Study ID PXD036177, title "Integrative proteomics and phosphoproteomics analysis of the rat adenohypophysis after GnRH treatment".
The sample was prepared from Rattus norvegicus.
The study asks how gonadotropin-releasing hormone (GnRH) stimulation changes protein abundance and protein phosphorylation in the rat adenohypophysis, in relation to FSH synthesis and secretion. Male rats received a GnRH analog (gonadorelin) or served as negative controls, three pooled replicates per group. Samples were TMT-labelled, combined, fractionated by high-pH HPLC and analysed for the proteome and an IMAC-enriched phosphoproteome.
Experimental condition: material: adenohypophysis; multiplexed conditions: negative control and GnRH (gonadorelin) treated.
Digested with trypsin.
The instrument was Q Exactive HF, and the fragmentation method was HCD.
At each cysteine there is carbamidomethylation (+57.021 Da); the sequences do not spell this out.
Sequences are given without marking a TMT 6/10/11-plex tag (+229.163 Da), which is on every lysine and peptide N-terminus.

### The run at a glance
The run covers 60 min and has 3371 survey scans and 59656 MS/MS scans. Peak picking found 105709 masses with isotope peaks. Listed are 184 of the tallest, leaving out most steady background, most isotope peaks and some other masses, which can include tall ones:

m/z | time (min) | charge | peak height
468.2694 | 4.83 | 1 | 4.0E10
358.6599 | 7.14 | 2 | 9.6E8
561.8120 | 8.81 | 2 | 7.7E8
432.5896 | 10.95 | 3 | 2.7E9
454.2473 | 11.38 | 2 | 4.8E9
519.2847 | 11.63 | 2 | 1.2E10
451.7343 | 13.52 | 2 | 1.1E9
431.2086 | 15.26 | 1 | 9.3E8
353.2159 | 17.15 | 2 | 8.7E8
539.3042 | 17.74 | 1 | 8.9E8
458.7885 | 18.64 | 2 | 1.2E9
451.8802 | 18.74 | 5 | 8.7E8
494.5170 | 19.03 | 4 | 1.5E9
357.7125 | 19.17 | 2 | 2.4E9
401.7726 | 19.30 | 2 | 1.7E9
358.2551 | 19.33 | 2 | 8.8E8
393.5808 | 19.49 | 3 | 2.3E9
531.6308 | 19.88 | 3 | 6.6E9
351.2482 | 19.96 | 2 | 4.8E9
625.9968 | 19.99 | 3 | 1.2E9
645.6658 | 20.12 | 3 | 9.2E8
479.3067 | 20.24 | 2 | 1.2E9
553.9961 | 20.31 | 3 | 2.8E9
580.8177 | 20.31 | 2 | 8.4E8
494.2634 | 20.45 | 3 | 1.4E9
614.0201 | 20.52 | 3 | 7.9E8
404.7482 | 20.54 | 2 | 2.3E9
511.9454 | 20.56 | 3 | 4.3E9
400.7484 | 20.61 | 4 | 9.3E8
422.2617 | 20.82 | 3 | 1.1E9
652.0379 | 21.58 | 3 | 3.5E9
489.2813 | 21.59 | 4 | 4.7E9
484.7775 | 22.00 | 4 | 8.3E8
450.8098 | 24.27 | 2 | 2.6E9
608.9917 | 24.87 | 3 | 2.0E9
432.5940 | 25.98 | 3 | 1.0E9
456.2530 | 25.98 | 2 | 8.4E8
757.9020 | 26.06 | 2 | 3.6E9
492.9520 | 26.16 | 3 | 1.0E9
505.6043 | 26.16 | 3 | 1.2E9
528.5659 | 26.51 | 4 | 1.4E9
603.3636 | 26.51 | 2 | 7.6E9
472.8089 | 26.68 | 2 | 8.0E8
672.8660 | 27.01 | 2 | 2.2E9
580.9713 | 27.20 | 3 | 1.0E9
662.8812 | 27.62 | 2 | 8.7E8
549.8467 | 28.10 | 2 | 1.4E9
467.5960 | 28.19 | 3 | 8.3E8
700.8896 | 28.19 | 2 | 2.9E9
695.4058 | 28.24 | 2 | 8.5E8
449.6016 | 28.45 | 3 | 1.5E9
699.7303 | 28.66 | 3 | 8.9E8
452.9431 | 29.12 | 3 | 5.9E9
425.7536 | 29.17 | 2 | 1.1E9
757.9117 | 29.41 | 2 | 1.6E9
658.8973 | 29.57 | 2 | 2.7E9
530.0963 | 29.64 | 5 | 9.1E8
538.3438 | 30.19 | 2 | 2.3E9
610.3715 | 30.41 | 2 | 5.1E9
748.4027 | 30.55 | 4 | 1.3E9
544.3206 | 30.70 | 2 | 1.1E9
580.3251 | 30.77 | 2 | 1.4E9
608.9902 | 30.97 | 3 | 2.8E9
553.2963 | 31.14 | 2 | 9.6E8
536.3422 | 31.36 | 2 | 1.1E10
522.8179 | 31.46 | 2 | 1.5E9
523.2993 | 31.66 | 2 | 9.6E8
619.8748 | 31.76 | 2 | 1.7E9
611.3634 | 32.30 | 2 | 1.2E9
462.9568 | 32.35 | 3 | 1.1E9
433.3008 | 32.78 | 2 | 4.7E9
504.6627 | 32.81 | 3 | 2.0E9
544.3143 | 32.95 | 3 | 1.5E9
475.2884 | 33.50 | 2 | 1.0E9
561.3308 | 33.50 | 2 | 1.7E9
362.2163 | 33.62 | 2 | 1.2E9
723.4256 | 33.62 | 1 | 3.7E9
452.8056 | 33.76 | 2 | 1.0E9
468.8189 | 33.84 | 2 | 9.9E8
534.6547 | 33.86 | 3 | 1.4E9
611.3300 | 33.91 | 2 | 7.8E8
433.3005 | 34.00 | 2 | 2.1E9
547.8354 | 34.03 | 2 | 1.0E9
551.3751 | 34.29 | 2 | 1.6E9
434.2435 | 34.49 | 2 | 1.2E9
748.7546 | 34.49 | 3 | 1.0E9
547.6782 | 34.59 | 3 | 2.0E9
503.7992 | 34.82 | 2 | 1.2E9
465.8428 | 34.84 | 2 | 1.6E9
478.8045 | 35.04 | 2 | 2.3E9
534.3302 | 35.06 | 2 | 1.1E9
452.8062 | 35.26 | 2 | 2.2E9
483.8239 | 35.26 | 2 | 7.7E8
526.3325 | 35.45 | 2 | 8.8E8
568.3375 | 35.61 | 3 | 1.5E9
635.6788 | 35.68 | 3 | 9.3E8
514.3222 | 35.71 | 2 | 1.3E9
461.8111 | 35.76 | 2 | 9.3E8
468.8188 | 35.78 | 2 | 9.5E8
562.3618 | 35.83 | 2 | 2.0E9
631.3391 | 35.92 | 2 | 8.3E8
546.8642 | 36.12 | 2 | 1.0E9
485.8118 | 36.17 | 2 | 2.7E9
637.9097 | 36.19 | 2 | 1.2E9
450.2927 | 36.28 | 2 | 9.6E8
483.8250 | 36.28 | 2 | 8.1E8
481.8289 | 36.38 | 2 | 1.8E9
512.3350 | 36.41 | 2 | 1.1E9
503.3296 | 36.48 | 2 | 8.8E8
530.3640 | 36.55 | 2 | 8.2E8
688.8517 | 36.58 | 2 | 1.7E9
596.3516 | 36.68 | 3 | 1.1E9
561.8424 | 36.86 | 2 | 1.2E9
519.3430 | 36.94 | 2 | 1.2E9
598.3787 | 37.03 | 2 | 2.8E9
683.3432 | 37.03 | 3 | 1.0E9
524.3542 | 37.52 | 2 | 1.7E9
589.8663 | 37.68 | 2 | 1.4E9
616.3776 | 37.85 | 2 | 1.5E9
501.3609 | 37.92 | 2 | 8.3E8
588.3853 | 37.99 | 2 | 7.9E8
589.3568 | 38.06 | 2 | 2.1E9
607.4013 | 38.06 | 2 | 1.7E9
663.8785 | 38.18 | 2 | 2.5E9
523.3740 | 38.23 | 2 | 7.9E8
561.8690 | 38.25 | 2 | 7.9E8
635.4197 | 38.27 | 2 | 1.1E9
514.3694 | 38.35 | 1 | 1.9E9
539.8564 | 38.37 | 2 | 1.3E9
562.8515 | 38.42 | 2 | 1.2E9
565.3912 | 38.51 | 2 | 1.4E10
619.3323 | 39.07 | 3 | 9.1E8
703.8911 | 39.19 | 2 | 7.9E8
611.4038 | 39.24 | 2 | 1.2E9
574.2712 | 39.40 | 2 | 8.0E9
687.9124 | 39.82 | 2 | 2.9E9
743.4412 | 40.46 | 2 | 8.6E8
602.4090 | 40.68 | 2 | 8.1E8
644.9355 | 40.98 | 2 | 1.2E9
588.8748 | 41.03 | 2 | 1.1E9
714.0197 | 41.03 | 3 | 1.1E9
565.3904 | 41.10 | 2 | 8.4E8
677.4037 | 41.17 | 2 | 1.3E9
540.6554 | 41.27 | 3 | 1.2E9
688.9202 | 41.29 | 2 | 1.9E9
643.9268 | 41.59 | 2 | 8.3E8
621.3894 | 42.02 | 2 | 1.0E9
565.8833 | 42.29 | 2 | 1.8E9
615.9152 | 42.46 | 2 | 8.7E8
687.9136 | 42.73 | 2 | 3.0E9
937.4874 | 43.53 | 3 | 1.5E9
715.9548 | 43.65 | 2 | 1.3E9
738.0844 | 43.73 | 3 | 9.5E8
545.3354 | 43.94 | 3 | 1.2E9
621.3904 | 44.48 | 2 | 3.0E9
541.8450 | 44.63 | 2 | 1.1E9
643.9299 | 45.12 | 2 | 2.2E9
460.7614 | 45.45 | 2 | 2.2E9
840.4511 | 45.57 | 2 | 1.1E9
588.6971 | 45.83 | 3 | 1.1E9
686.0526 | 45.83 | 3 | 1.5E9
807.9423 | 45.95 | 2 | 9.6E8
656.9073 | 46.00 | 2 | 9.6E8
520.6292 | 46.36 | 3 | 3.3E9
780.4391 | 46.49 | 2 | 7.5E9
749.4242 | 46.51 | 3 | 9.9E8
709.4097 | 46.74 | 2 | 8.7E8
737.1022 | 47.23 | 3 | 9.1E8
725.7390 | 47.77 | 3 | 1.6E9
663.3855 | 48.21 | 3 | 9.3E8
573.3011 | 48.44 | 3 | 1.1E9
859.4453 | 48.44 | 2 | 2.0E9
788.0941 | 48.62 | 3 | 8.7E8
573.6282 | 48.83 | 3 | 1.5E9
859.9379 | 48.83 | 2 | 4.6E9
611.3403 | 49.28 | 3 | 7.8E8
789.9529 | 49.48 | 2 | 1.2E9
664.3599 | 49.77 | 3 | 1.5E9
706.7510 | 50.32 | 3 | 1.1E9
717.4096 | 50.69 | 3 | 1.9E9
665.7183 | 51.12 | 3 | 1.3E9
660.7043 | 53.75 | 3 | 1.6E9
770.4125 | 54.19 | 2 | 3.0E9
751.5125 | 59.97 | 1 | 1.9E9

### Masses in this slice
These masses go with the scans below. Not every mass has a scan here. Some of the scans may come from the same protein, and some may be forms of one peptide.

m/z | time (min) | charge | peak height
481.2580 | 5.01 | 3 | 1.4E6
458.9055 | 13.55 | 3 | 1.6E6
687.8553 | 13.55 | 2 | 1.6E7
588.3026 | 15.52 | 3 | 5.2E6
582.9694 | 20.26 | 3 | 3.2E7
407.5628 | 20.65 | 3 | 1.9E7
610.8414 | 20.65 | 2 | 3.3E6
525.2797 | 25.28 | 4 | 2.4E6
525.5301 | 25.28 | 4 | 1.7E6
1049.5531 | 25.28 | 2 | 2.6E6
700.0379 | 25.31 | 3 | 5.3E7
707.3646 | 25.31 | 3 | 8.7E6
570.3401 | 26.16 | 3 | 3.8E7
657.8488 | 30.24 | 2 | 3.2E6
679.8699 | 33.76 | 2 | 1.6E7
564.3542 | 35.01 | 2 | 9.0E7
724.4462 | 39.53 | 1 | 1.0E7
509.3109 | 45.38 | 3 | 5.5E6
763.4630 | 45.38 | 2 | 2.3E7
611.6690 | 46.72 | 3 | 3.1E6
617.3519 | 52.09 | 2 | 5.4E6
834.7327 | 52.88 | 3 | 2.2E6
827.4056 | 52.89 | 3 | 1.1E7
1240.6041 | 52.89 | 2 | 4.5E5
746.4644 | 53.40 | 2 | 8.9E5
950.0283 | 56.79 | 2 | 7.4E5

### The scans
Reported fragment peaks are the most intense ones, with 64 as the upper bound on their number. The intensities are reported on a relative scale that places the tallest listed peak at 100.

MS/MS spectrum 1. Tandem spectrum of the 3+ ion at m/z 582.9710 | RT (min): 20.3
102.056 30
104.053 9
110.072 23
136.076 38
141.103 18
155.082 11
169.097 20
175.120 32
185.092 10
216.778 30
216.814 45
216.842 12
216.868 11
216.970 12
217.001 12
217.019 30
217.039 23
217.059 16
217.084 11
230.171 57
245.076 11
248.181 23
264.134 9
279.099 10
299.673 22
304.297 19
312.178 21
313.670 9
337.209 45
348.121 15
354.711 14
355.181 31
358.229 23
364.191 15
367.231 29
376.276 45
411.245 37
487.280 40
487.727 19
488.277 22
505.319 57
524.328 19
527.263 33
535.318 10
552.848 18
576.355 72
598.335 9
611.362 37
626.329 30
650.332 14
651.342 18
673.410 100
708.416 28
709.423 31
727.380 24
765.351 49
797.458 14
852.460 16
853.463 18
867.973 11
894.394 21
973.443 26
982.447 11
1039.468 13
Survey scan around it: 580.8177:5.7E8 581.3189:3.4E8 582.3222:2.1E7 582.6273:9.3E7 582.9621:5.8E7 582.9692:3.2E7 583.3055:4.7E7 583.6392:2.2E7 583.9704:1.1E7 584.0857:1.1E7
Interpreted peaks:
  376.28 y1 +K
  505.32 y2 +E
  576.36 y3 +A
  673.41 y4 +P
  337.21 y4++
  367.23 b1 +H
  527.26 b2 +C
  264.13 b2++
  626.33 b3 +V
  313.67 b3++
  727.38 b4 +T
  364.19 b4++
  973.44 b6 +MD
  355.18 b4-H2O++
  598.34 a3
  348.12 TMD internal
  102.06 imm E
  104.05 imm M
  110.07 imm H
  230.17 whole tag
Peptide matches: {"HCVTMDTPAEK": 0.99}
Probably co-isolated: QEYDESGPSIVHR, 3+, precursor 582.63. Ions: y1 175.12, y2 312.18, y3 411.25, y4 524.33, y5 611.36, b3 650.33, y6 708.42

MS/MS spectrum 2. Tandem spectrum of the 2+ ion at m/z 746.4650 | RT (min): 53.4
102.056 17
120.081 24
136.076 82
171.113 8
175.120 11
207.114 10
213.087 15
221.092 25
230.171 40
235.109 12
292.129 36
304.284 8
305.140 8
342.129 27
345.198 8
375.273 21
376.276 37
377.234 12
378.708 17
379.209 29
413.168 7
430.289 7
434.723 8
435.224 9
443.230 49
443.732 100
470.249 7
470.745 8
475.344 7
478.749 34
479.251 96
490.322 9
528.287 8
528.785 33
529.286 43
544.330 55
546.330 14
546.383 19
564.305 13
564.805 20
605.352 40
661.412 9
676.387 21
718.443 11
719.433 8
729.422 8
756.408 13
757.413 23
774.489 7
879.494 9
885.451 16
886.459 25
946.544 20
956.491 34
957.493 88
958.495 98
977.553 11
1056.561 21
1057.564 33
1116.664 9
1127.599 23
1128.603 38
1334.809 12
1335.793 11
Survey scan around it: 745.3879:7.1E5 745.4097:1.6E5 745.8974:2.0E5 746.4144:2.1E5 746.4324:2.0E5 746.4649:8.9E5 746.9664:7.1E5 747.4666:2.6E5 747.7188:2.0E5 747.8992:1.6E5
Interpreted peaks:
  376.28 y1 +K
  475.34 y2 +V
  546.38 y3 +A
  661.41 y4 +D
  774.49 y5 +I
  377.23 b1 +F
  490.32 b2 +L
  605.35 b3 +D
  718.44 b4 +I
  946.54 b6 +ID
  1116.66 b8 +AV
  120.08 imm F
  230.17 whole tag
Peptide matches: {"FLDIIDAVK": 0.90}

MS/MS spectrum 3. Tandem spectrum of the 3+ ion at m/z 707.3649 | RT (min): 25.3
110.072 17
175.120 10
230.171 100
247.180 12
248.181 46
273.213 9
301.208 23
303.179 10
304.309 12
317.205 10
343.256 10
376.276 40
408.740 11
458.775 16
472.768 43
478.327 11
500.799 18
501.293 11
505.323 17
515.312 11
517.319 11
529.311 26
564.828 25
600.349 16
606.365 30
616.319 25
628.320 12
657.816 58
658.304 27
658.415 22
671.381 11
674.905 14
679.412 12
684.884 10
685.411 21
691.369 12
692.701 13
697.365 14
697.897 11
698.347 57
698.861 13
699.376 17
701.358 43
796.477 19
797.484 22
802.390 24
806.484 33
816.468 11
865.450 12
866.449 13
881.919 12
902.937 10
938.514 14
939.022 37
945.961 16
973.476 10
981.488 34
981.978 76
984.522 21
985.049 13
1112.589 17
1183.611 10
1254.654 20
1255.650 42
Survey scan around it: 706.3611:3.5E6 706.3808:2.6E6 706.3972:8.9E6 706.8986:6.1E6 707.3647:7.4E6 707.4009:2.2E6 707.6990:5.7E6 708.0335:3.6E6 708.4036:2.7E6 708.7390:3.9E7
Interpreted peaks:
  376.28 y1 +K
  505.32 y2 +E
  606.37 y3 +T
  806.48 y5 +TV
  1255.65 y10
  628.32 y10++
  802.39 y14++
  317.21 b1 +S
  517.32 b3 +SL
  691.37 b5 +SS
  865.45 b7 +SS
  701.36 parent-H2O+++
  230.17 whole tag
  866.45 b7 isotope
Peptide matches: {"SSLSSSSPSAGDTVTEK with a sodium ion in place of a proton (+21.982 Da) (unlocalised)": 0.90}

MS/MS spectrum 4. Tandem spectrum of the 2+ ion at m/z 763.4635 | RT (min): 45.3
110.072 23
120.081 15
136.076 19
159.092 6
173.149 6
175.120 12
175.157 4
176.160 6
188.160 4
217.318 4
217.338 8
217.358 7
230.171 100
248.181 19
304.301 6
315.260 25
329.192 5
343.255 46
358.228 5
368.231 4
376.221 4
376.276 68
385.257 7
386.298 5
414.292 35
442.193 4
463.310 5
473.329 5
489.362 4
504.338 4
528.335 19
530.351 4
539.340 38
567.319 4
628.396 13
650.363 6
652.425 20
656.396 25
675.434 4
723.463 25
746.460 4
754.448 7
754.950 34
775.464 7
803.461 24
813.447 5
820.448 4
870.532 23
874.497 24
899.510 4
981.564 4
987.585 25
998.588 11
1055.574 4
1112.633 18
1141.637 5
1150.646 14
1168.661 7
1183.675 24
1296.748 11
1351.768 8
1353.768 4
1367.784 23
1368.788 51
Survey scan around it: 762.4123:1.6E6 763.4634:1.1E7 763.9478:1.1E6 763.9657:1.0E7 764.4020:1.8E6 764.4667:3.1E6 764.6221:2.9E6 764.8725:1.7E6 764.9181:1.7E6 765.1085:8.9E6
Interpreted peaks:
  376.28 y1 +K
  539.34 y2 +Y
  652.43 y3 +L
  723.46 y4 +A
  870.53 y5 +F
  998.59 y6 +Q
  1112.63 y7 +N
  1183.68 y8 +A
  343.26 b1 +L
  414.29 b2 +A
  528.34 b3 +N
  656.40 b4 +Q
  803.46 b5 +F
  874.50 b6 +A
  987.59 b7 +L
  1150.65 b8 +Y
  981.56 y6-NH3
  315.26 a1
  386.30 a2
  628.40 a4
  775.46 a5
  754.95 parent-NH3++
  120.08 imm F
  136.08 imm Y
  230.17 whole tag
Peptide matches: {"LANQFALYK": 0.99}

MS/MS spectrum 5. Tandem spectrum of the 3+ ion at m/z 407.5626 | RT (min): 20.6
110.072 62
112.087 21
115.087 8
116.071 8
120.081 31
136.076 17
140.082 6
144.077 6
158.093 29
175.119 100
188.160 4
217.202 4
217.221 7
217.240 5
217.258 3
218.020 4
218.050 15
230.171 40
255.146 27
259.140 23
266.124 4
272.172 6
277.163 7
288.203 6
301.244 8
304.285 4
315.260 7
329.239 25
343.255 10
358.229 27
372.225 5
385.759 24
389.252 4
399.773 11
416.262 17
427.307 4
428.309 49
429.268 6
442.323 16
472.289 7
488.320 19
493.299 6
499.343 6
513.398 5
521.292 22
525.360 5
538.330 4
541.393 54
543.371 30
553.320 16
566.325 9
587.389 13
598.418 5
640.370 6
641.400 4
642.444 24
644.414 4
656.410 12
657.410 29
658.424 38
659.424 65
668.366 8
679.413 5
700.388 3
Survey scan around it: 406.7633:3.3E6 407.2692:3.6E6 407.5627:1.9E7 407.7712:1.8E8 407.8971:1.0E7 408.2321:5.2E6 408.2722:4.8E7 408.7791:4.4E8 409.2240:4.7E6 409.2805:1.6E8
Interpreted peaks:
  175.12 y1 +R
  288.20 y2 +L
  416.26 y3 +Q
  553.32 y4 +H
  277.16 y4++
  700.39 y5 +F
  358.23 b1 +Q
  521.29 b2 +Y
  668.37 b3 +F
  158.09 y1-NH3
  493.30 a2
  640.37 a3
  110.07 imm H
  112.09 imm R-NH3
  120.08 imm F
  136.08 imm Y
  230.17 whole tag
Peptide matches: {"QYFHQLR": 0.99}

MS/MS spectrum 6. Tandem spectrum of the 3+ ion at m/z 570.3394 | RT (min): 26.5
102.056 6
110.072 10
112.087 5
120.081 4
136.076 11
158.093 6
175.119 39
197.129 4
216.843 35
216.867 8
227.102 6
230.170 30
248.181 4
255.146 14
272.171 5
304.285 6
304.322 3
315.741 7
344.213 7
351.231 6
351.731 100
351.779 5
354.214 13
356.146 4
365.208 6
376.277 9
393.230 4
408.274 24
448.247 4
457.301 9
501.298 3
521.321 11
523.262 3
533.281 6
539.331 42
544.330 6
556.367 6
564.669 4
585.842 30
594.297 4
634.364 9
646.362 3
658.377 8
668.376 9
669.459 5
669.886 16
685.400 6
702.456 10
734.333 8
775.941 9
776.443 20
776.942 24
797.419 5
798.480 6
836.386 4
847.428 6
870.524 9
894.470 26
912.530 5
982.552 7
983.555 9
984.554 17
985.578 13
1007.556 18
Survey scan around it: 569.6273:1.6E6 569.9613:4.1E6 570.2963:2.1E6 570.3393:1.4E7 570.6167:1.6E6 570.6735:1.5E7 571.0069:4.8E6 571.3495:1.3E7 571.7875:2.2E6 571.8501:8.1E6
Interpreted peaks:
  175.12 y1 +R
  539.33 y5
  668.38 y6 +E
  797.42 y7 +E
  894.47 y8 +P
  1007.56 y9 +L
  702.46 b2 +KD
  351.73 b2++
  408.27 b3++ +L
  521.32 b5++ +PE
  585.84 b6++ +E
  634.36 b7++ +P
  669.89 b8++ +A
  158.09 y1-NH3
  354.21 y3-NH3
  197.13 PV internal
  227.10 PE internal
  356.15 PEE internal
  102.06 imm E
  112.09 imm R-NH3
  230.17 whole tag
Peptide matches: {"KDLPEEPAPVR": 0.99}

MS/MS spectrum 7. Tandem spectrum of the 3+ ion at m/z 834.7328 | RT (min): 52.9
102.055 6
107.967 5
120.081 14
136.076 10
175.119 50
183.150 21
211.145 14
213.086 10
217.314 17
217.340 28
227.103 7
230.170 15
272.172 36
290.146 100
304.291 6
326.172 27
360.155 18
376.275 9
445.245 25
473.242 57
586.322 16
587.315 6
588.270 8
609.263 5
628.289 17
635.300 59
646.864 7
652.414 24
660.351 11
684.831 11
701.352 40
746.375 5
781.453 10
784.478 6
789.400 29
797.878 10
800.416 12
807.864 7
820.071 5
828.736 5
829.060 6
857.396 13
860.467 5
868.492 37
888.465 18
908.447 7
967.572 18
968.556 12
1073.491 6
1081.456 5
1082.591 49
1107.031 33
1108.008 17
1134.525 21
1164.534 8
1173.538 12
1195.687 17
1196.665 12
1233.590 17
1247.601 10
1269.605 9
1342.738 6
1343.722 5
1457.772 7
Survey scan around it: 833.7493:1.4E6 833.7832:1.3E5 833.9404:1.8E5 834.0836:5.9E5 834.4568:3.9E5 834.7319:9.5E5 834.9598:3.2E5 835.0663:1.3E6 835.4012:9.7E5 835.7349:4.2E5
Interpreted peaks:
  175.12 y1 +R
  290.15 y2 +D
  609.26 y5 +FGD
  1134.53 y9
  1233.59 y10 +V
  807.86 y13++ +PFD[+21.9819]
  857.40 y14++ +V
  660.35 b4
  789.40 b5 +E
  888.47 b6 +V
  1269.61 b9 +PFD[+21.9819]
  860.47 a6
  828.74 parent-H2O+++
  829.06 parent-NH3+++
  326.17 EVP internal
  473.24 EVPF internal
  102.06 imm E
  120.08 imm F
  230.17 whole tag
Peptide matches: {"TSNQEVPFDVPELWFGDDR plus a sodium ion in place of a proton (+21.982 Da), site not determined": 0.40}

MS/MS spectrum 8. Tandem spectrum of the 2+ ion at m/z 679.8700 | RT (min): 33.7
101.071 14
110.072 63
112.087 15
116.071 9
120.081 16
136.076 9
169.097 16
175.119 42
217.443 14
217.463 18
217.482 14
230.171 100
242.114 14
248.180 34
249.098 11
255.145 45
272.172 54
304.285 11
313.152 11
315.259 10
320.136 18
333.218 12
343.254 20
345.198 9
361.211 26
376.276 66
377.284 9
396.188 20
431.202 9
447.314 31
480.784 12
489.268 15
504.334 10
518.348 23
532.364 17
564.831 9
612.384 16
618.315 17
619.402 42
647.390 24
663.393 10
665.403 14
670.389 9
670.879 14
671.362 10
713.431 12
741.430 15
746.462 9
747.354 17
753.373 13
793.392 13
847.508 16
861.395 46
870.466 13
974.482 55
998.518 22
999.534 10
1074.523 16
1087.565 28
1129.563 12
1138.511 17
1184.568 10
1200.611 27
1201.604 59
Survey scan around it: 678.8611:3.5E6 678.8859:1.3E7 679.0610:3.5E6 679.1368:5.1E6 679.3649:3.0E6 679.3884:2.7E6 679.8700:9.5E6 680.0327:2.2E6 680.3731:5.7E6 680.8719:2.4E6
Interpreted peaks:
  175.12 y1 +R
  272.17 y2 +P
  612.38 y5 +NLI
  741.43 y6 +E
  870.47 y7 +E
  998.52 y8 +Q
  361.21 b1 +M
  489.27 b2 +Q
  618.32 b3 +E
  747.35 b4 +E
  861.40 b5 +N
  974.48 b6 +L
  1087.57 b7 +I
  255.15 y2-NH3
  333.22 a1
  671.36 parent-NH3++
  101.07 imm Q
  112.09 imm R-NH3
  230.17 whole tag
Peptide matches: {"MQEENLIPR": 0.99}
Probably co-isolated: M[+15.9949]SESLETDPAITAAK, 3+, precursor 680.03. Ions: y1 376.28, y2 447.31, y3 518.35, y4 619.40, b5 793.39, b8 1138.51

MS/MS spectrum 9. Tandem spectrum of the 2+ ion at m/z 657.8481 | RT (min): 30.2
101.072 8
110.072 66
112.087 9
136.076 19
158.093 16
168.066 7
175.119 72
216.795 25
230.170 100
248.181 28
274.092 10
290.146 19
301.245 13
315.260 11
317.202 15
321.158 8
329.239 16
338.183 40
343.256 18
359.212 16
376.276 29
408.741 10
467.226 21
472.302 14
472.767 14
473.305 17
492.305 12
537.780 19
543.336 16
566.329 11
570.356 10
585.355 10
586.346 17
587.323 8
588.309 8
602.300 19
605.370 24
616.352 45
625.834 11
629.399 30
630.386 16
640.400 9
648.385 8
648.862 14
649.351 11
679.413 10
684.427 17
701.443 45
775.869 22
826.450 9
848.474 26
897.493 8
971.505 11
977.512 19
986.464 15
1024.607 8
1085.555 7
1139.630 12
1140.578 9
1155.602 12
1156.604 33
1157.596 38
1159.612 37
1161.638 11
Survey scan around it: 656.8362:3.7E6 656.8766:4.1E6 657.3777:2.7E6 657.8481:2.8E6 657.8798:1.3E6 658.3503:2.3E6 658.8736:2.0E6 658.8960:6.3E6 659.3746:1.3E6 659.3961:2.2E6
Interpreted peaks:
  175.12 y1 +R
  338.18 y2 +Y
  467.23 y3 +E
  986.46 y7
  329.24 b1 +V
  492.31 b2 +Y
  848.47 b5 +LQN[+0.9840]
  977.51 b6 +E
  1140.58 b7 +Y
  158.09 y1-NH3
  321.16 y2-NH3
  301.25 a1
  101.07 imm Q
  112.09 imm R-NH3
  136.08 imm Y
  230.17 whole tag
Peptide matches: {"VYLQN[+0.9840]EYR": 0.95, "VYLQ[+0.9840]NEYR": 0.05}
The site of the modification is ambiguous.

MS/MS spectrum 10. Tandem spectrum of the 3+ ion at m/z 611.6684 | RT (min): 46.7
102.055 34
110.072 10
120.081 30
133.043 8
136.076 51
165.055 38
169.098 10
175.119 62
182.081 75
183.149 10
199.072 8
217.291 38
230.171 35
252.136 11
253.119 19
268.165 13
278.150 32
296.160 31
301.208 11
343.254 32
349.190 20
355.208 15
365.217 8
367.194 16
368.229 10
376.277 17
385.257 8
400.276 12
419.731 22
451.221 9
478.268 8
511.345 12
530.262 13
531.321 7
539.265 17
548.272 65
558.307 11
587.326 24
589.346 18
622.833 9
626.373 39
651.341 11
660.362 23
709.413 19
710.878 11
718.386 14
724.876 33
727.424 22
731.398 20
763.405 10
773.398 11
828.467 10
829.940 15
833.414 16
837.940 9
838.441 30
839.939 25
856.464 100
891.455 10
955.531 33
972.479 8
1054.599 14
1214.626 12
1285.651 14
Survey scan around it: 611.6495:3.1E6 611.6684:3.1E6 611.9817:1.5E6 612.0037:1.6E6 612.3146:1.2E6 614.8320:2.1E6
Interpreted peaks:
  175.12 y1 +R
  385.26 y3 +PI
  589.35 y5 +GF
  718.39 y6 +E
  833.41 y7 +D
  587.33 y10++ +ALR
  301.21 b1 +A
  400.28 b2 +V
  531.32 b3 +M
  660.36 b4 +E
  731.40 b5 +A
  558.31 b8++ +LRD
  622.83 b9++ +E
  651.34 b10++ +G
  724.88 b11++ +F
  773.40 b12++ +P
  829.94 b13++ +I
  368.23 y3-NH3
  972.48 y8-NH3
  1285.65 y11-NH3
  102.06 imm E
  120.08 imm F
  230.17 whole tag
Peptide matches: {"AVMEALRDEGFPIR": 0.99}

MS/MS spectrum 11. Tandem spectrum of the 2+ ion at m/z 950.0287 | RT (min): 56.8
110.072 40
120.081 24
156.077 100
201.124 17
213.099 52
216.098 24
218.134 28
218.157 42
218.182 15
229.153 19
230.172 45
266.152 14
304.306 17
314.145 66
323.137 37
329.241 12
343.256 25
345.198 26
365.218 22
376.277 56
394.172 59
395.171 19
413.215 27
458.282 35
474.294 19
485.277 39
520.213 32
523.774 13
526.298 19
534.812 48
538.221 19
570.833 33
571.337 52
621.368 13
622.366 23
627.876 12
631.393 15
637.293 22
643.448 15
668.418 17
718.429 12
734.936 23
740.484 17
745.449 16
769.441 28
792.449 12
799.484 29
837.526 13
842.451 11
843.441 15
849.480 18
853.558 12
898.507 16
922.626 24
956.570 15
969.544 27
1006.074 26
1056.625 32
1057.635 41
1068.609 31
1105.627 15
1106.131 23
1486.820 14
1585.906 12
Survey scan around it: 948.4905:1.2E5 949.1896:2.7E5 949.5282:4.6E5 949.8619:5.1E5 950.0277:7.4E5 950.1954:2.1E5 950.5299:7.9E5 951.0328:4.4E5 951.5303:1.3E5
Interpreted peaks:
  156.08 y1 +H
  213.10 y2 +G
  314.15 y3 +T
  413.22 y4 +V
  526.30 y5 +L
  345.20 b1 +D
  458.28 b2 +L
  668.42 b4 +PI
  898.51 b6 +TE
  969.54 b7 +A
  1068.61 b8 +V
  1486.82 b12
  1585.91 b13 +V
  110.07 imm H
  120.08 imm F
  230.17 whole tag
Peptide matches: {"DLPITEAVFSALVTGH": 0.99}

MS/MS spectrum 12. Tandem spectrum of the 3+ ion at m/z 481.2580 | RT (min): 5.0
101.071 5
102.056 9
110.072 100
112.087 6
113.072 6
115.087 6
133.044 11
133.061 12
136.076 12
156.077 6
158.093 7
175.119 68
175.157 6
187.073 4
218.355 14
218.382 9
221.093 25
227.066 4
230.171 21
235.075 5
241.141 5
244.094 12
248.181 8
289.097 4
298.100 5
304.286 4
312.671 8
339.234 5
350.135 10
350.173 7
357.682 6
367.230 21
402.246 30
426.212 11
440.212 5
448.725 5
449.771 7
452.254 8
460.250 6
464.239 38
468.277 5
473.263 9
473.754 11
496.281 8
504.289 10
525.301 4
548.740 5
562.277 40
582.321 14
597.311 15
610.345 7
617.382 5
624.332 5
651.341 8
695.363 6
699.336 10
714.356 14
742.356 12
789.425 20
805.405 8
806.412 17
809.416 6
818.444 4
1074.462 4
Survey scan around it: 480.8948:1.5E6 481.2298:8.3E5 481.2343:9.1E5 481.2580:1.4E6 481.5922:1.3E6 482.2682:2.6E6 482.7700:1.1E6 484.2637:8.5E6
Interpreted peaks:
  175.12 y1 +R
  610.35 y5
  818.44 y7 +AH
  473.75 y8++ +Q
  496.28 b2 +EH
  624.33 b3 +Q
  312.67 b3++
  695.36 b4 +A
  158.09 y1-NH3
  468.28 a2
  101.07 imm Q
  102.06 imm E
  110.07 imm H
  112.09 imm R-NH3
  230.17 whole tag
Peptide matches: {"EHQAHNAHLR": 0.85, "HEQAHNAHLR": 0.10}
The peaks leave doubt about the order of one residue pair.

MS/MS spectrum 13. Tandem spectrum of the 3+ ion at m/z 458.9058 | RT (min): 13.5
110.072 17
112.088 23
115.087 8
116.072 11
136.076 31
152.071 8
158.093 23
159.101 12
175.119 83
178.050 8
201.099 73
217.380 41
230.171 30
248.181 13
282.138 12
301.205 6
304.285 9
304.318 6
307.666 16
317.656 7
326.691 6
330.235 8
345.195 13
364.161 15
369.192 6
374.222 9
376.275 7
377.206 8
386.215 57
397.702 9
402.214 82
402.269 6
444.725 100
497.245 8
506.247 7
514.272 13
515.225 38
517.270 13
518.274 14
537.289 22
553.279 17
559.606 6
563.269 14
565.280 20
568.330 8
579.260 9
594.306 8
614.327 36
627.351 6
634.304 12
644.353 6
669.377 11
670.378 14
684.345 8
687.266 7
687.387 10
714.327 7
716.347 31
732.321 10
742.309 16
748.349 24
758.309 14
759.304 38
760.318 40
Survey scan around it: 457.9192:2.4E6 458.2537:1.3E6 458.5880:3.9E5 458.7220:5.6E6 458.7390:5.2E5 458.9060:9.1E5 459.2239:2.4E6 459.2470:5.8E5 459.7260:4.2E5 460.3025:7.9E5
Interpreted peaks:
  175.12 y1 +R
  386.22 y3 +PN
  514.27 y4 +Q
  627.35 y5 +I
  377.21 b1 +M[+15.9949]
  506.25 b2 +E
  563.27 b3 +G
  634.30 b4 +A
  748.35 b5 +N
  158.09 y1-NH3
  369.19 y3-NH3
  497.25 y4-NH3
  112.09 imm R-NH3
  230.17 whole tag
Peptide matches: {"M[+15.9949]EGANIQPNR": 0.99}

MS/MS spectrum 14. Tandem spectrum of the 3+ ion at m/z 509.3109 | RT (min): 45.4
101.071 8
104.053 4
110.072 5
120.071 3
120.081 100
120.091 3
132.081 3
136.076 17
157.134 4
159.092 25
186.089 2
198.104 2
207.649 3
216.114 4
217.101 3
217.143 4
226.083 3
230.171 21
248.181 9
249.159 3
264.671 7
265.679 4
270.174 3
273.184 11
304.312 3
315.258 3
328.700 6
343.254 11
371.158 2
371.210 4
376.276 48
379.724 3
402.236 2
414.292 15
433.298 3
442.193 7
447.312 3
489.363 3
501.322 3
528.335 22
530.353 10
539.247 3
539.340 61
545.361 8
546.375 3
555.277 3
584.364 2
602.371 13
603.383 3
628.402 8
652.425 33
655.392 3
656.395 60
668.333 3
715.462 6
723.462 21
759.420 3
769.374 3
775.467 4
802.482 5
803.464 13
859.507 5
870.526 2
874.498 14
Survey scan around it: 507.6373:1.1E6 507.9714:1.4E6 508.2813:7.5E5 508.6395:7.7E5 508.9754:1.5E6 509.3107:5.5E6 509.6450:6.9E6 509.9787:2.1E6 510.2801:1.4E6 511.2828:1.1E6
Same neutral mass as scan 4, at another charge and at about the same time. The peaks in common include scan 4's b4, b5, b6, y1, y2, y3, y4 and y5.
Interpreted peaks:
  376.28 y1 +K
  539.34 y2 +Y
  270.17 y2++
  652.43 y3 +L
  723.46 y4 +A
  870.53 y5 +F
  343.25 b1 +L
  414.29 b2 +A
  528.34 b3 +N
  656.40 b4 +Q
  803.46 b5 +F
  874.50 b6 +A
  315.26 a1
  628.40 a4
  775.47 a5
  186.09 AN internal
  101.07 imm Q
  120.08 imm F
  136.08 imm Y
  230.17 whole tag
Peptide matches: {"LANQFALYK": 0.99}

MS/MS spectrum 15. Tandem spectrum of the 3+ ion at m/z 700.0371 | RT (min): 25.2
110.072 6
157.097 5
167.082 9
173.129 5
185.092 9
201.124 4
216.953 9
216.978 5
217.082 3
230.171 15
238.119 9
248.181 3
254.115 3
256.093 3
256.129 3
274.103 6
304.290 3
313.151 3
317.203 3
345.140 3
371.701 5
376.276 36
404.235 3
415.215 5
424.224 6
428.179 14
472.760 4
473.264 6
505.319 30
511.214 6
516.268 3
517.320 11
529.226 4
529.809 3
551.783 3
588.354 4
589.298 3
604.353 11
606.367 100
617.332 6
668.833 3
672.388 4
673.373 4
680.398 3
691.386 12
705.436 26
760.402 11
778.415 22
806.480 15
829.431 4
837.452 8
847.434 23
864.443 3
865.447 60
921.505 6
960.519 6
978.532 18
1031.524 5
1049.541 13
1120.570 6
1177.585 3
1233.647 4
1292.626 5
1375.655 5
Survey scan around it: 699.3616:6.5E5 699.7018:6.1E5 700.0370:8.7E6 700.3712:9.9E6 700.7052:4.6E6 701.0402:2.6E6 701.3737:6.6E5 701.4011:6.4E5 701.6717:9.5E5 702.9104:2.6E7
Against scan 3, the neutral mass is about 21.98 Da lighter. The peaks in common include that scan's b1, b3, b5, b7, y1, y2, y3 and y5. Shifted by that mass, divided by the ion's charge: scan 3's y10 to 1233.65, y10++ to 617.33.
Interpreted peaks:
  376.28 y1 +K
  505.32 y2 +E
  606.37 y3 +T
  705.44 y4 +V
  806.48 y5 +T
  921.51 y6 +D
  978.53 y7 +G
  1233.65 y10 +PSA
  617.33 y10++
  317.20 b1 +S
  404.24 b2 +S
  517.32 b3 +L
  604.35 b4 +S
  691.39 b5 +S
  778.42 b6 +S
  865.45 b7 +S
  1049.54 b9 +PS
  1120.57 b10 +A
  1177.59 b11 +G
  1292.63 b12 +D
  588.35 y3-H2O
  960.52 y7-H2O
  673.37 b5-H2O
  760.40 b6-H2O
  847.43 b7-H2O
  1031.52 b9-H2O
  1375.66 b13-H2O
  837.45 a7
  157.10 SP-CO internal
  167.08 SP-H2O internal
  173.13 SL-CO internal
  185.09 SP internal
  201.12 SL internal
  217.08 DT internal
  238.12 PSA-H2O internal
  256.09 GDT-H2O internal
  256.13 PSA internal
  274.10 GDT internal
  313.15 PSAG internal
  345.14 AGDT internal
  428.18 PSAGD internal
  529.23 PSAGDT internal
  230.17 whole tag
Peptide matches: {"SSLSSSSPSAGDTVTEK": 0.99}

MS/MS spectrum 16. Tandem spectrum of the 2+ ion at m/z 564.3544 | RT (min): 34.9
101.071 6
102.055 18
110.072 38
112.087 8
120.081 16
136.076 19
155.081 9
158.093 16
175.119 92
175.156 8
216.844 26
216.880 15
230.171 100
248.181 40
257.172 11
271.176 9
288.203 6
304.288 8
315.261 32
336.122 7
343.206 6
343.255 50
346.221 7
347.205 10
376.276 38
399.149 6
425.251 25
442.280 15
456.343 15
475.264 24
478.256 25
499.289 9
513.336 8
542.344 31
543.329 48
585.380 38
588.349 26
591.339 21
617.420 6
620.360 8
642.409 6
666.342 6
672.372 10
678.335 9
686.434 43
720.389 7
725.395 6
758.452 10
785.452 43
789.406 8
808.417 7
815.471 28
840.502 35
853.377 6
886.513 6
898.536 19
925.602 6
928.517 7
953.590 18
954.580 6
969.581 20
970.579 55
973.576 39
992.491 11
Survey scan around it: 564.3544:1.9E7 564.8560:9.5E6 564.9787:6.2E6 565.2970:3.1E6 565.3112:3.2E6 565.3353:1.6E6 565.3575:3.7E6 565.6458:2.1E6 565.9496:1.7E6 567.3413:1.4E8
Interpreted peaks:
  175.12 y1 +R
  288.20 y2 +I
  442.28 y4 +PG
  543.33 y5 +T
  672.37 y6 +E
  785.45 y7 +I
  343.26 b1 +I
  456.34 b2 +I
  585.38 b3 +E
  686.43 b4 +T
  840.50 b6 +PG
  953.59 b7 +I
  158.09 y1-NH3
  271.18 y2-NH3
  425.25 y4-NH3
  315.26 a1
  102.06 imm E
  112.09 imm R-NH3
  230.17 whole tag
Peptide matches: {"IIETPGIR": 0.99}
Probably co-isolated: TM[+15.9949]LESAGGLIQTAR, 3+, precursor 564.98. Ions: y3 347.21, y4 475.26, b2 478.26, y5 588.35, b3 591.34, y7 758.45, y8 815.47, y9 886.51, b8 992.49

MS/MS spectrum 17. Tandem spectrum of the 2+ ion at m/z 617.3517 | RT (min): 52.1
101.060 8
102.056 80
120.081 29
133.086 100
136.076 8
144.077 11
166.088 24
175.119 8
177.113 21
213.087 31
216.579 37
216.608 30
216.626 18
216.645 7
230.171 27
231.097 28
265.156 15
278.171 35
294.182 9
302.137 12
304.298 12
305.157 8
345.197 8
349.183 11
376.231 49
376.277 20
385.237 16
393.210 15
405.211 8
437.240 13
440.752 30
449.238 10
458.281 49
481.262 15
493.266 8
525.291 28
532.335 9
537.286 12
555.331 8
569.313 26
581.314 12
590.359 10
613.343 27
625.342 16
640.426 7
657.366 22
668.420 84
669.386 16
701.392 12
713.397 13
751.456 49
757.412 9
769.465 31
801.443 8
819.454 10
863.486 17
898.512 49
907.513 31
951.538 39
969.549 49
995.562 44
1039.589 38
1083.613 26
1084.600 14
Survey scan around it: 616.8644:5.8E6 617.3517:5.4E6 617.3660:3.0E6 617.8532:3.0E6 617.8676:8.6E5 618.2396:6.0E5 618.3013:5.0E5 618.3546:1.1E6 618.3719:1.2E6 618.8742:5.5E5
Against scan 11, the neutral mass is about 665.35 Da lighter. The peaks in common include that scan's b1, b2, b4, b6 and b7.
Interpreted peaks:
  166.09 y1 +F
  265.16 y2 +V
  345.20 b1 +D
  458.28 b2 +L
  555.33 b3 +P
  668.42 b4 +I
  769.47 b5 +T
  898.51 b6 +E
  969.55 b7 +A
  751.46 b5-H2O
  951.54 b7-H2O
  640.43 a4
  302.14 TEA internal
  102.06 imm E
  120.08 imm F
  230.17 whole tag
Peptide matches: {"DLPITEAVF": 0.99}

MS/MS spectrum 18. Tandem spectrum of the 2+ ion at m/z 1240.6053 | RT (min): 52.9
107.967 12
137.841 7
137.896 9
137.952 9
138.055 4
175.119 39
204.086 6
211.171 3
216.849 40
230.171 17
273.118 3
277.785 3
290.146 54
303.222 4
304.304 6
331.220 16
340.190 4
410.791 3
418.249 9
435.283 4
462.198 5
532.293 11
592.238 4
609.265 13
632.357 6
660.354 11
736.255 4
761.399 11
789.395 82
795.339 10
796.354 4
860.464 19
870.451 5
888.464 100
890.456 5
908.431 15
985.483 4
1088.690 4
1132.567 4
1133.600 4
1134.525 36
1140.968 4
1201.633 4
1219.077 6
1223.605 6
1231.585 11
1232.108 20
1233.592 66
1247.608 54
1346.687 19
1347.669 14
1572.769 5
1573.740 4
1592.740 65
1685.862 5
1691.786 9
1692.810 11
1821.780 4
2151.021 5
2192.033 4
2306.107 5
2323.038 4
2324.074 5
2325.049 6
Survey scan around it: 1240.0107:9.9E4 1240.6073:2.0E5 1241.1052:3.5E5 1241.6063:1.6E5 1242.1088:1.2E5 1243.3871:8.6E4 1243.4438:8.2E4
Interpreted peaks:
  175.12 y1 +R
  290.15 y2 +D
  462.20 y4 +GD
  609.27 y5 +F
  795.34 y6 +W
  908.43 y7 +L
  1134.53 y9 +PE
  1233.59 y10 +V
  1592.74 y13 +PFD
  1691.79 y14 +V
  331.22 b1 +T
  418.25 b2 +S
  532.29 b3 +N
  660.35 b4 +Q
  789.40 b5 +E
  888.46 b6 +V
  1132.57 b8 +PF
  1247.61 b9 +D
  1346.69 b10 +V
  1572.77 b12 +PE
  1685.86 b13 +L
  2306.11 b18
  273.12 y2-NH3
  592.24 y5-NH3
  870.45 b6-H2O
  303.22 a1
  632.36 a4
  761.40 a5
  860.46 a6
  1231.59 parent-H2O++
  1232.11 parent-NH3++
  340.19 PEL internal
  230.17 whole tag
Peptide matches: {"TSNQEVPFDVPELWFGDDR": 0.99}

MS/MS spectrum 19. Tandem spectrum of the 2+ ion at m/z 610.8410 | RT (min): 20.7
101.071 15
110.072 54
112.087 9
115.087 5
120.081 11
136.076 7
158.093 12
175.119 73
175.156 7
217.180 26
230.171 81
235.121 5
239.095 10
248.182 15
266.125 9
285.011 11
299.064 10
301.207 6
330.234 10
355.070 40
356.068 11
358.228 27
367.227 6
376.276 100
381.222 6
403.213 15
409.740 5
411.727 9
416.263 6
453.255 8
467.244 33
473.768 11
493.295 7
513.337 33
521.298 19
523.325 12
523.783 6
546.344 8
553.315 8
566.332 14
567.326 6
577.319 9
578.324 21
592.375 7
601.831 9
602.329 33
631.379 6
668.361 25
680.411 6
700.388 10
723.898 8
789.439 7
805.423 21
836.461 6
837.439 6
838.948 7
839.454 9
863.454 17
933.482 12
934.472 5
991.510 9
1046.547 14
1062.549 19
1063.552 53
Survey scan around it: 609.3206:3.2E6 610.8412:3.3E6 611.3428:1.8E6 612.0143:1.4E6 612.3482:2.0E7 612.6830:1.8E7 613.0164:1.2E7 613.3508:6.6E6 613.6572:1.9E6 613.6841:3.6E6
The same neutral mass as scan 5, at another charge and at about the same time. The peaks in common include scan 5's b1, b2, b3, y1, y3, y4 and y5.
Interpreted peaks:
  175.12 y1 +R
  416.26 y3 +QL
  553.32 y4 +H
  700.39 y5 +F
  863.45 y6 +Y
  358.23 b1 +Q
  521.30 b2 +Y
  668.36 b3 +F
  805.42 b4 +H
  403.21 b4++
  933.48 b5 +Q
  467.24 b5++
  1046.55 b6 +L
  523.78 b6++
  158.09 y1-NH3
  330.23 a1
  493.30 a2
  601.83 parent-H2O++
  602.33 parent-NH3++
  101.07 imm Q
  110.07 imm H
  112.09 imm R-NH3
  120.08 imm F
  136.08 imm Y
  230.17 whole tag
Peptide matches: {"QYFHQLR": 0.99}

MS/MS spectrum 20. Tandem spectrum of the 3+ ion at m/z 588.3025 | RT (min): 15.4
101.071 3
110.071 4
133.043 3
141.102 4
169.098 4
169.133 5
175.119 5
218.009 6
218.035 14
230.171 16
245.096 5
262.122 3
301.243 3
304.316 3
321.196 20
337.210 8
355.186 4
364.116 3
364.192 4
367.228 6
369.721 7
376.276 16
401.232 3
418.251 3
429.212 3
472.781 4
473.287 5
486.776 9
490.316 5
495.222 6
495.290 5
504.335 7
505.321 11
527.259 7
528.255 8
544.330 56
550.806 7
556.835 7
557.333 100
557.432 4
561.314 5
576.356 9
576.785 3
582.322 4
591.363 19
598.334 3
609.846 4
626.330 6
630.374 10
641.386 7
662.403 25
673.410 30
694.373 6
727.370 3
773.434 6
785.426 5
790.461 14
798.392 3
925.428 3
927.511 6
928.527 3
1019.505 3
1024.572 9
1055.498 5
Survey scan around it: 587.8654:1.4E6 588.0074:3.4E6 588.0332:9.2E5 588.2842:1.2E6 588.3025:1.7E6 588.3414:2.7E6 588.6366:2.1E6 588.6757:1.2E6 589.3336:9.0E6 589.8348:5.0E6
Against scan 1, the neutral mass is about 15.99 Da heavier. The peaks in common include that scan's b3, b4, b4++, y1, y2, y3, y4 and y4++.
Interpreted peaks:
  376.28 y1 +K
  505.32 y2 +E
  576.36 y3 +A
  673.41 y4 +P
  337.21 y4++
  367.23 b1 +H
  527.26 b2 +C
  626.33 b3 +V
  727.37 b4 +T
  364.19 b4++
  495.22 b6++ +M[+15.9949]D
  1019.51 y7-NH3
  355.19 b4-H2O++
  598.33 a3
  364.12 TM[+15.9949]D internal
  110.07 imm H
  133.04 imm C(cam)
  230.17 whole tag
Peptide matches: {"HCVTM[+15.9949]DTPAEK": 0.99}
Probably co-isolated: HSQTDQEPM[+15.9949]CPVGM[+15.9949]NK, 4+, precursor 588.03. Ions: y2 490.32, b3 582.32, y4 694.37, b5 798.39, b7 1055.50

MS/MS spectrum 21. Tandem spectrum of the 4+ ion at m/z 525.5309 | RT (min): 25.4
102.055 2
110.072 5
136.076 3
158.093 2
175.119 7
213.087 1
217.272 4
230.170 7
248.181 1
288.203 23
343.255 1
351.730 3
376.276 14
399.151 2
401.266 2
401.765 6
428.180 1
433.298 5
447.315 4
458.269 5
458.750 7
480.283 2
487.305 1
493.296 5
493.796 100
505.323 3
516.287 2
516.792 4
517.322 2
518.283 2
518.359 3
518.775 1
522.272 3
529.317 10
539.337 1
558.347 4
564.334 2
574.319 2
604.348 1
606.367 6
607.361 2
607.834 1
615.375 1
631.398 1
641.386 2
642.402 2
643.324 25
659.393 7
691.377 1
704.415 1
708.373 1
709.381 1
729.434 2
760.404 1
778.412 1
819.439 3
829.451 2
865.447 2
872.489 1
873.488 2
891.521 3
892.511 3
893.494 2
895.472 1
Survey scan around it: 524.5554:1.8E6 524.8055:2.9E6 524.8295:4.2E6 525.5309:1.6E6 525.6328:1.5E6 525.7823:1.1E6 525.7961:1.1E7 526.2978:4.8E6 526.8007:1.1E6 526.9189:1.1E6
Interpreted peaks:
  376.28 y1 +K
  505.32 y2 +E
  606.37 y3 +T
  517.32 b3 +SSL
  604.35 b4 +S
  691.38 b5 +S
  778.41 b6 +S
  865.45 b7 +S
  487.31 y2-H2O
  516.29 y8-H2O++
  760.40 b6-H2O
  102.06 imm E
  230.17 whole tag
  516.79 y8-H2O++ isotope
Peptide matches: {"SSLSSSSPSAGDTVTEK as its M+1 isotope": 0.90}

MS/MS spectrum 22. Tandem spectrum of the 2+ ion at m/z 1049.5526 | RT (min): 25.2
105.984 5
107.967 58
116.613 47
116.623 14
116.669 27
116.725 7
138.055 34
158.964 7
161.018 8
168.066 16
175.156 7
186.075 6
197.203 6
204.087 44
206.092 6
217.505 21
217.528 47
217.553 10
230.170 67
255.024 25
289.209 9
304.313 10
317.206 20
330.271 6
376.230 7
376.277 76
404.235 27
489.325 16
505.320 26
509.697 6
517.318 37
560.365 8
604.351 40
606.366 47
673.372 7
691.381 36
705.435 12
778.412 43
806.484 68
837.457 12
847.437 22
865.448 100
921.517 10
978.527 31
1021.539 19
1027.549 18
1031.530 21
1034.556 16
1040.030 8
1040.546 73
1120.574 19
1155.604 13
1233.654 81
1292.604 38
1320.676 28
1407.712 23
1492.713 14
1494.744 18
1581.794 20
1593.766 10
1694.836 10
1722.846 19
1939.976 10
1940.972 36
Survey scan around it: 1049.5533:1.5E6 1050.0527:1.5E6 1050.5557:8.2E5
Same neutral mass as scan 15, in a different charge state and at about the same time. The peaks in common include that scan's y1, y2, y3, y4, y5, y6, y7 and y10.
Interpreted peaks:
  376.28 y1 +K
  505.32 y2 +E
  606.37 y3 +T
  705.44 y4 +V
  806.48 y5 +T
  921.52 y6 +D
  978.53 y7 +G
  1233.65 y10 +PSA
  1320.68 y11 +S
  1407.71 y12 +S
  1494.74 y13 +S
  1581.79 y14 +S
  1694.84 y15 +L
  317.21 b1 +S
  404.24 b2 +S
  517.32 b3 +L
  604.35 b4 +S
  691.38 b5 +S
  778.41 b6 +S
  865.45 b7 +S
  1120.57 b10 +PSA
  1292.60 b12 +GD
  1492.71 b14 +TV
  1593.77 b15 +T
  1722.85 b16 +E
  673.37 b5-H2O
  847.44 b7-H2O
  1031.53 b9-H2O
  289.21 a1
  489.33 a3
  837.46 a7
  1040.55 parent-H2O++
  230.17 whole tag
Peptide matches: {"SSLSSSSPSAGDTVTEK": 0.99}

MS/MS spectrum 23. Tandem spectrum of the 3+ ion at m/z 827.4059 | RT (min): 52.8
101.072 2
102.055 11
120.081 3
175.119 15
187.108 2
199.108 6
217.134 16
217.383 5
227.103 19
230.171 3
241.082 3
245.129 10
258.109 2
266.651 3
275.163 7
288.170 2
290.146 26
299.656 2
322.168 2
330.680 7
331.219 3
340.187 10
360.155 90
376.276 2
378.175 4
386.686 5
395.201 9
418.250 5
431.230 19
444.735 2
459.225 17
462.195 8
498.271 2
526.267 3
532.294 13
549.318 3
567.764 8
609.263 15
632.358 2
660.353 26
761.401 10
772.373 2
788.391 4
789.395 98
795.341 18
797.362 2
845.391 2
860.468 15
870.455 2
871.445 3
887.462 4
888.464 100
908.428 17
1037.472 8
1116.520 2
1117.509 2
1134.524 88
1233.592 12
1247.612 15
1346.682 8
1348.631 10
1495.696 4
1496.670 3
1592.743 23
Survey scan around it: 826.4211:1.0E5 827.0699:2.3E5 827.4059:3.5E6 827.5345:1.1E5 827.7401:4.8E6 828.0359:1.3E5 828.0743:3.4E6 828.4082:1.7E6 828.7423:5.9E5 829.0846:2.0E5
Same neutral mass as scan 18, at another charge and at about the same time. Shared peaks include that scan's y2, y4, y5, y6, y7, y9, y10 and y13.
Interpreted peaks:
  175.12 y1 +R
  290.15 y2 +D
  462.20 y4 +GD
  609.26 y5 +F
  795.34 y6 +W
  908.43 y7 +L
  1037.47 y8 +E
  1134.52 y9 +P
  567.76 y9++
  1233.59 y10 +V
  1495.70 y12 +FD
  1592.74 y13 +P
  331.22 b1 +T
  418.25 b2 +S
  532.29 b3 +N
  660.35 b4 +Q
  789.40 b5 +E
  888.46 b6 +V
  1247.61 b9 +PFD
  1346.68 b10 +V
  1116.52 y9-H2O
  772.37 b5-NH3
  870.46 b6-H2O
  871.45 b6-NH3
  632.36 a4
  761.40 a5
  860.47 a6
  199.11 PE-CO internal
  217.13 PF-CO internal
  227.10 PE internal
  245.13 PF internal
  258.11 QE internal
  340.19 PEL internal
  360.16 PFD internal
  459.23 VPFD internal
  526.27 PELW internal
  101.07 imm Q
  102.06 imm E
  120.08 imm F
  230.17 whole tag
Peptide matches: {"TSNQEVPFDVPELWFGDDR": 0.99}

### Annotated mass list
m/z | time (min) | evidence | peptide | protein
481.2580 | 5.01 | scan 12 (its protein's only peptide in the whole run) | EHQAHNAHLR | Lzts2 (rests on one peptide)
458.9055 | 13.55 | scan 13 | M[+15.9949]EGANIQPNR | Lrpprc
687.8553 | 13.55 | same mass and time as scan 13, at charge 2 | M[+15.9949]EGANIQPNR | Lrpprc
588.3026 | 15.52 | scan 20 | HCVTM[+15.9949]DTPAEK | Lrpprc
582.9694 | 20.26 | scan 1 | HCVTMDTPAEK | Lrpprc
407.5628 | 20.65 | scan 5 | QYFHQLR | Lrpprc
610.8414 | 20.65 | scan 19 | QYFHQLR | Lrpprc
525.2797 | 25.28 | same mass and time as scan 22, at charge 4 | SSLSSSSPSAGDTVTEK | Lrpprc
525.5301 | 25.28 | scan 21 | SSLSSSSPSAGDTVTEK as its M+1 isotope | Lrpprc
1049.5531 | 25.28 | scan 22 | SSLSSSSPSAGDTVTEK | Lrpprc
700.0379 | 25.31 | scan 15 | SSLSSSSPSAGDTVTEK | Lrpprc
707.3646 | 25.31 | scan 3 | SSLSSSSPSAGDTVTEK with a sodium ion in place of a proton (+21.982 Da); the site is not settled | Lrpprc
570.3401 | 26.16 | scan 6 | KDLPEEPAPVR | Lrpprc
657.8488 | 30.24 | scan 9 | VYLQN[+0.9840]EYR (site uncertain) | Lrpprc
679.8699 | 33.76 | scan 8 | MQEENLIPR | Lrpprc
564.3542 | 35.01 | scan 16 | IIETPGIR | Lrpprc
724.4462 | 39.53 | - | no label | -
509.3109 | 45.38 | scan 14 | LANQFALYK | Lrpprc
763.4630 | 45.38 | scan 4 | LANQFALYK | Lrpprc
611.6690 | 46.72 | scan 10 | AVMEALRDEGFPIR | Lrpprc
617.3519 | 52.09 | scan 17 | DLPITEAVF | Lrpprc
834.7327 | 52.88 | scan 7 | TSNQEVPFDVPELWFGDDR + a sodium ion in place of a proton (+21.982 Da) (site open) (only a guess) | Lrpprc, if the peptide is right
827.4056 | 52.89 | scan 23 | TSNQEVPFDVPELWFGDDR | Lrpprc
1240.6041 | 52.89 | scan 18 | TSNQEVPFDVPELWFGDDR | Lrpprc
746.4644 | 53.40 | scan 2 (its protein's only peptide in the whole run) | FLDIIDAVK | Zbtb41 (rests on one peptide)
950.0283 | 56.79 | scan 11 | DLPITEAVFSALVTGH | Lrpprc

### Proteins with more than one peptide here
- Scans 1, 3, 4, 5, 6, 8, 9, 10, 11, 13, 14, 15, 16, 17, 18, 19, 20, 21, 22 and 23: 13 peptides of Leucine-rich PPR motif-containing protein, mitochondrial (Lrpprc, Q5SGE0). These scans cover residues 66-76, 170-177, 187-196, 226-241, 378-388, 424-437, 605-611, 909-916, 980-988, 1001-1036 and 1242-1250 of its 1392 residues. Scan 7 may belong here too.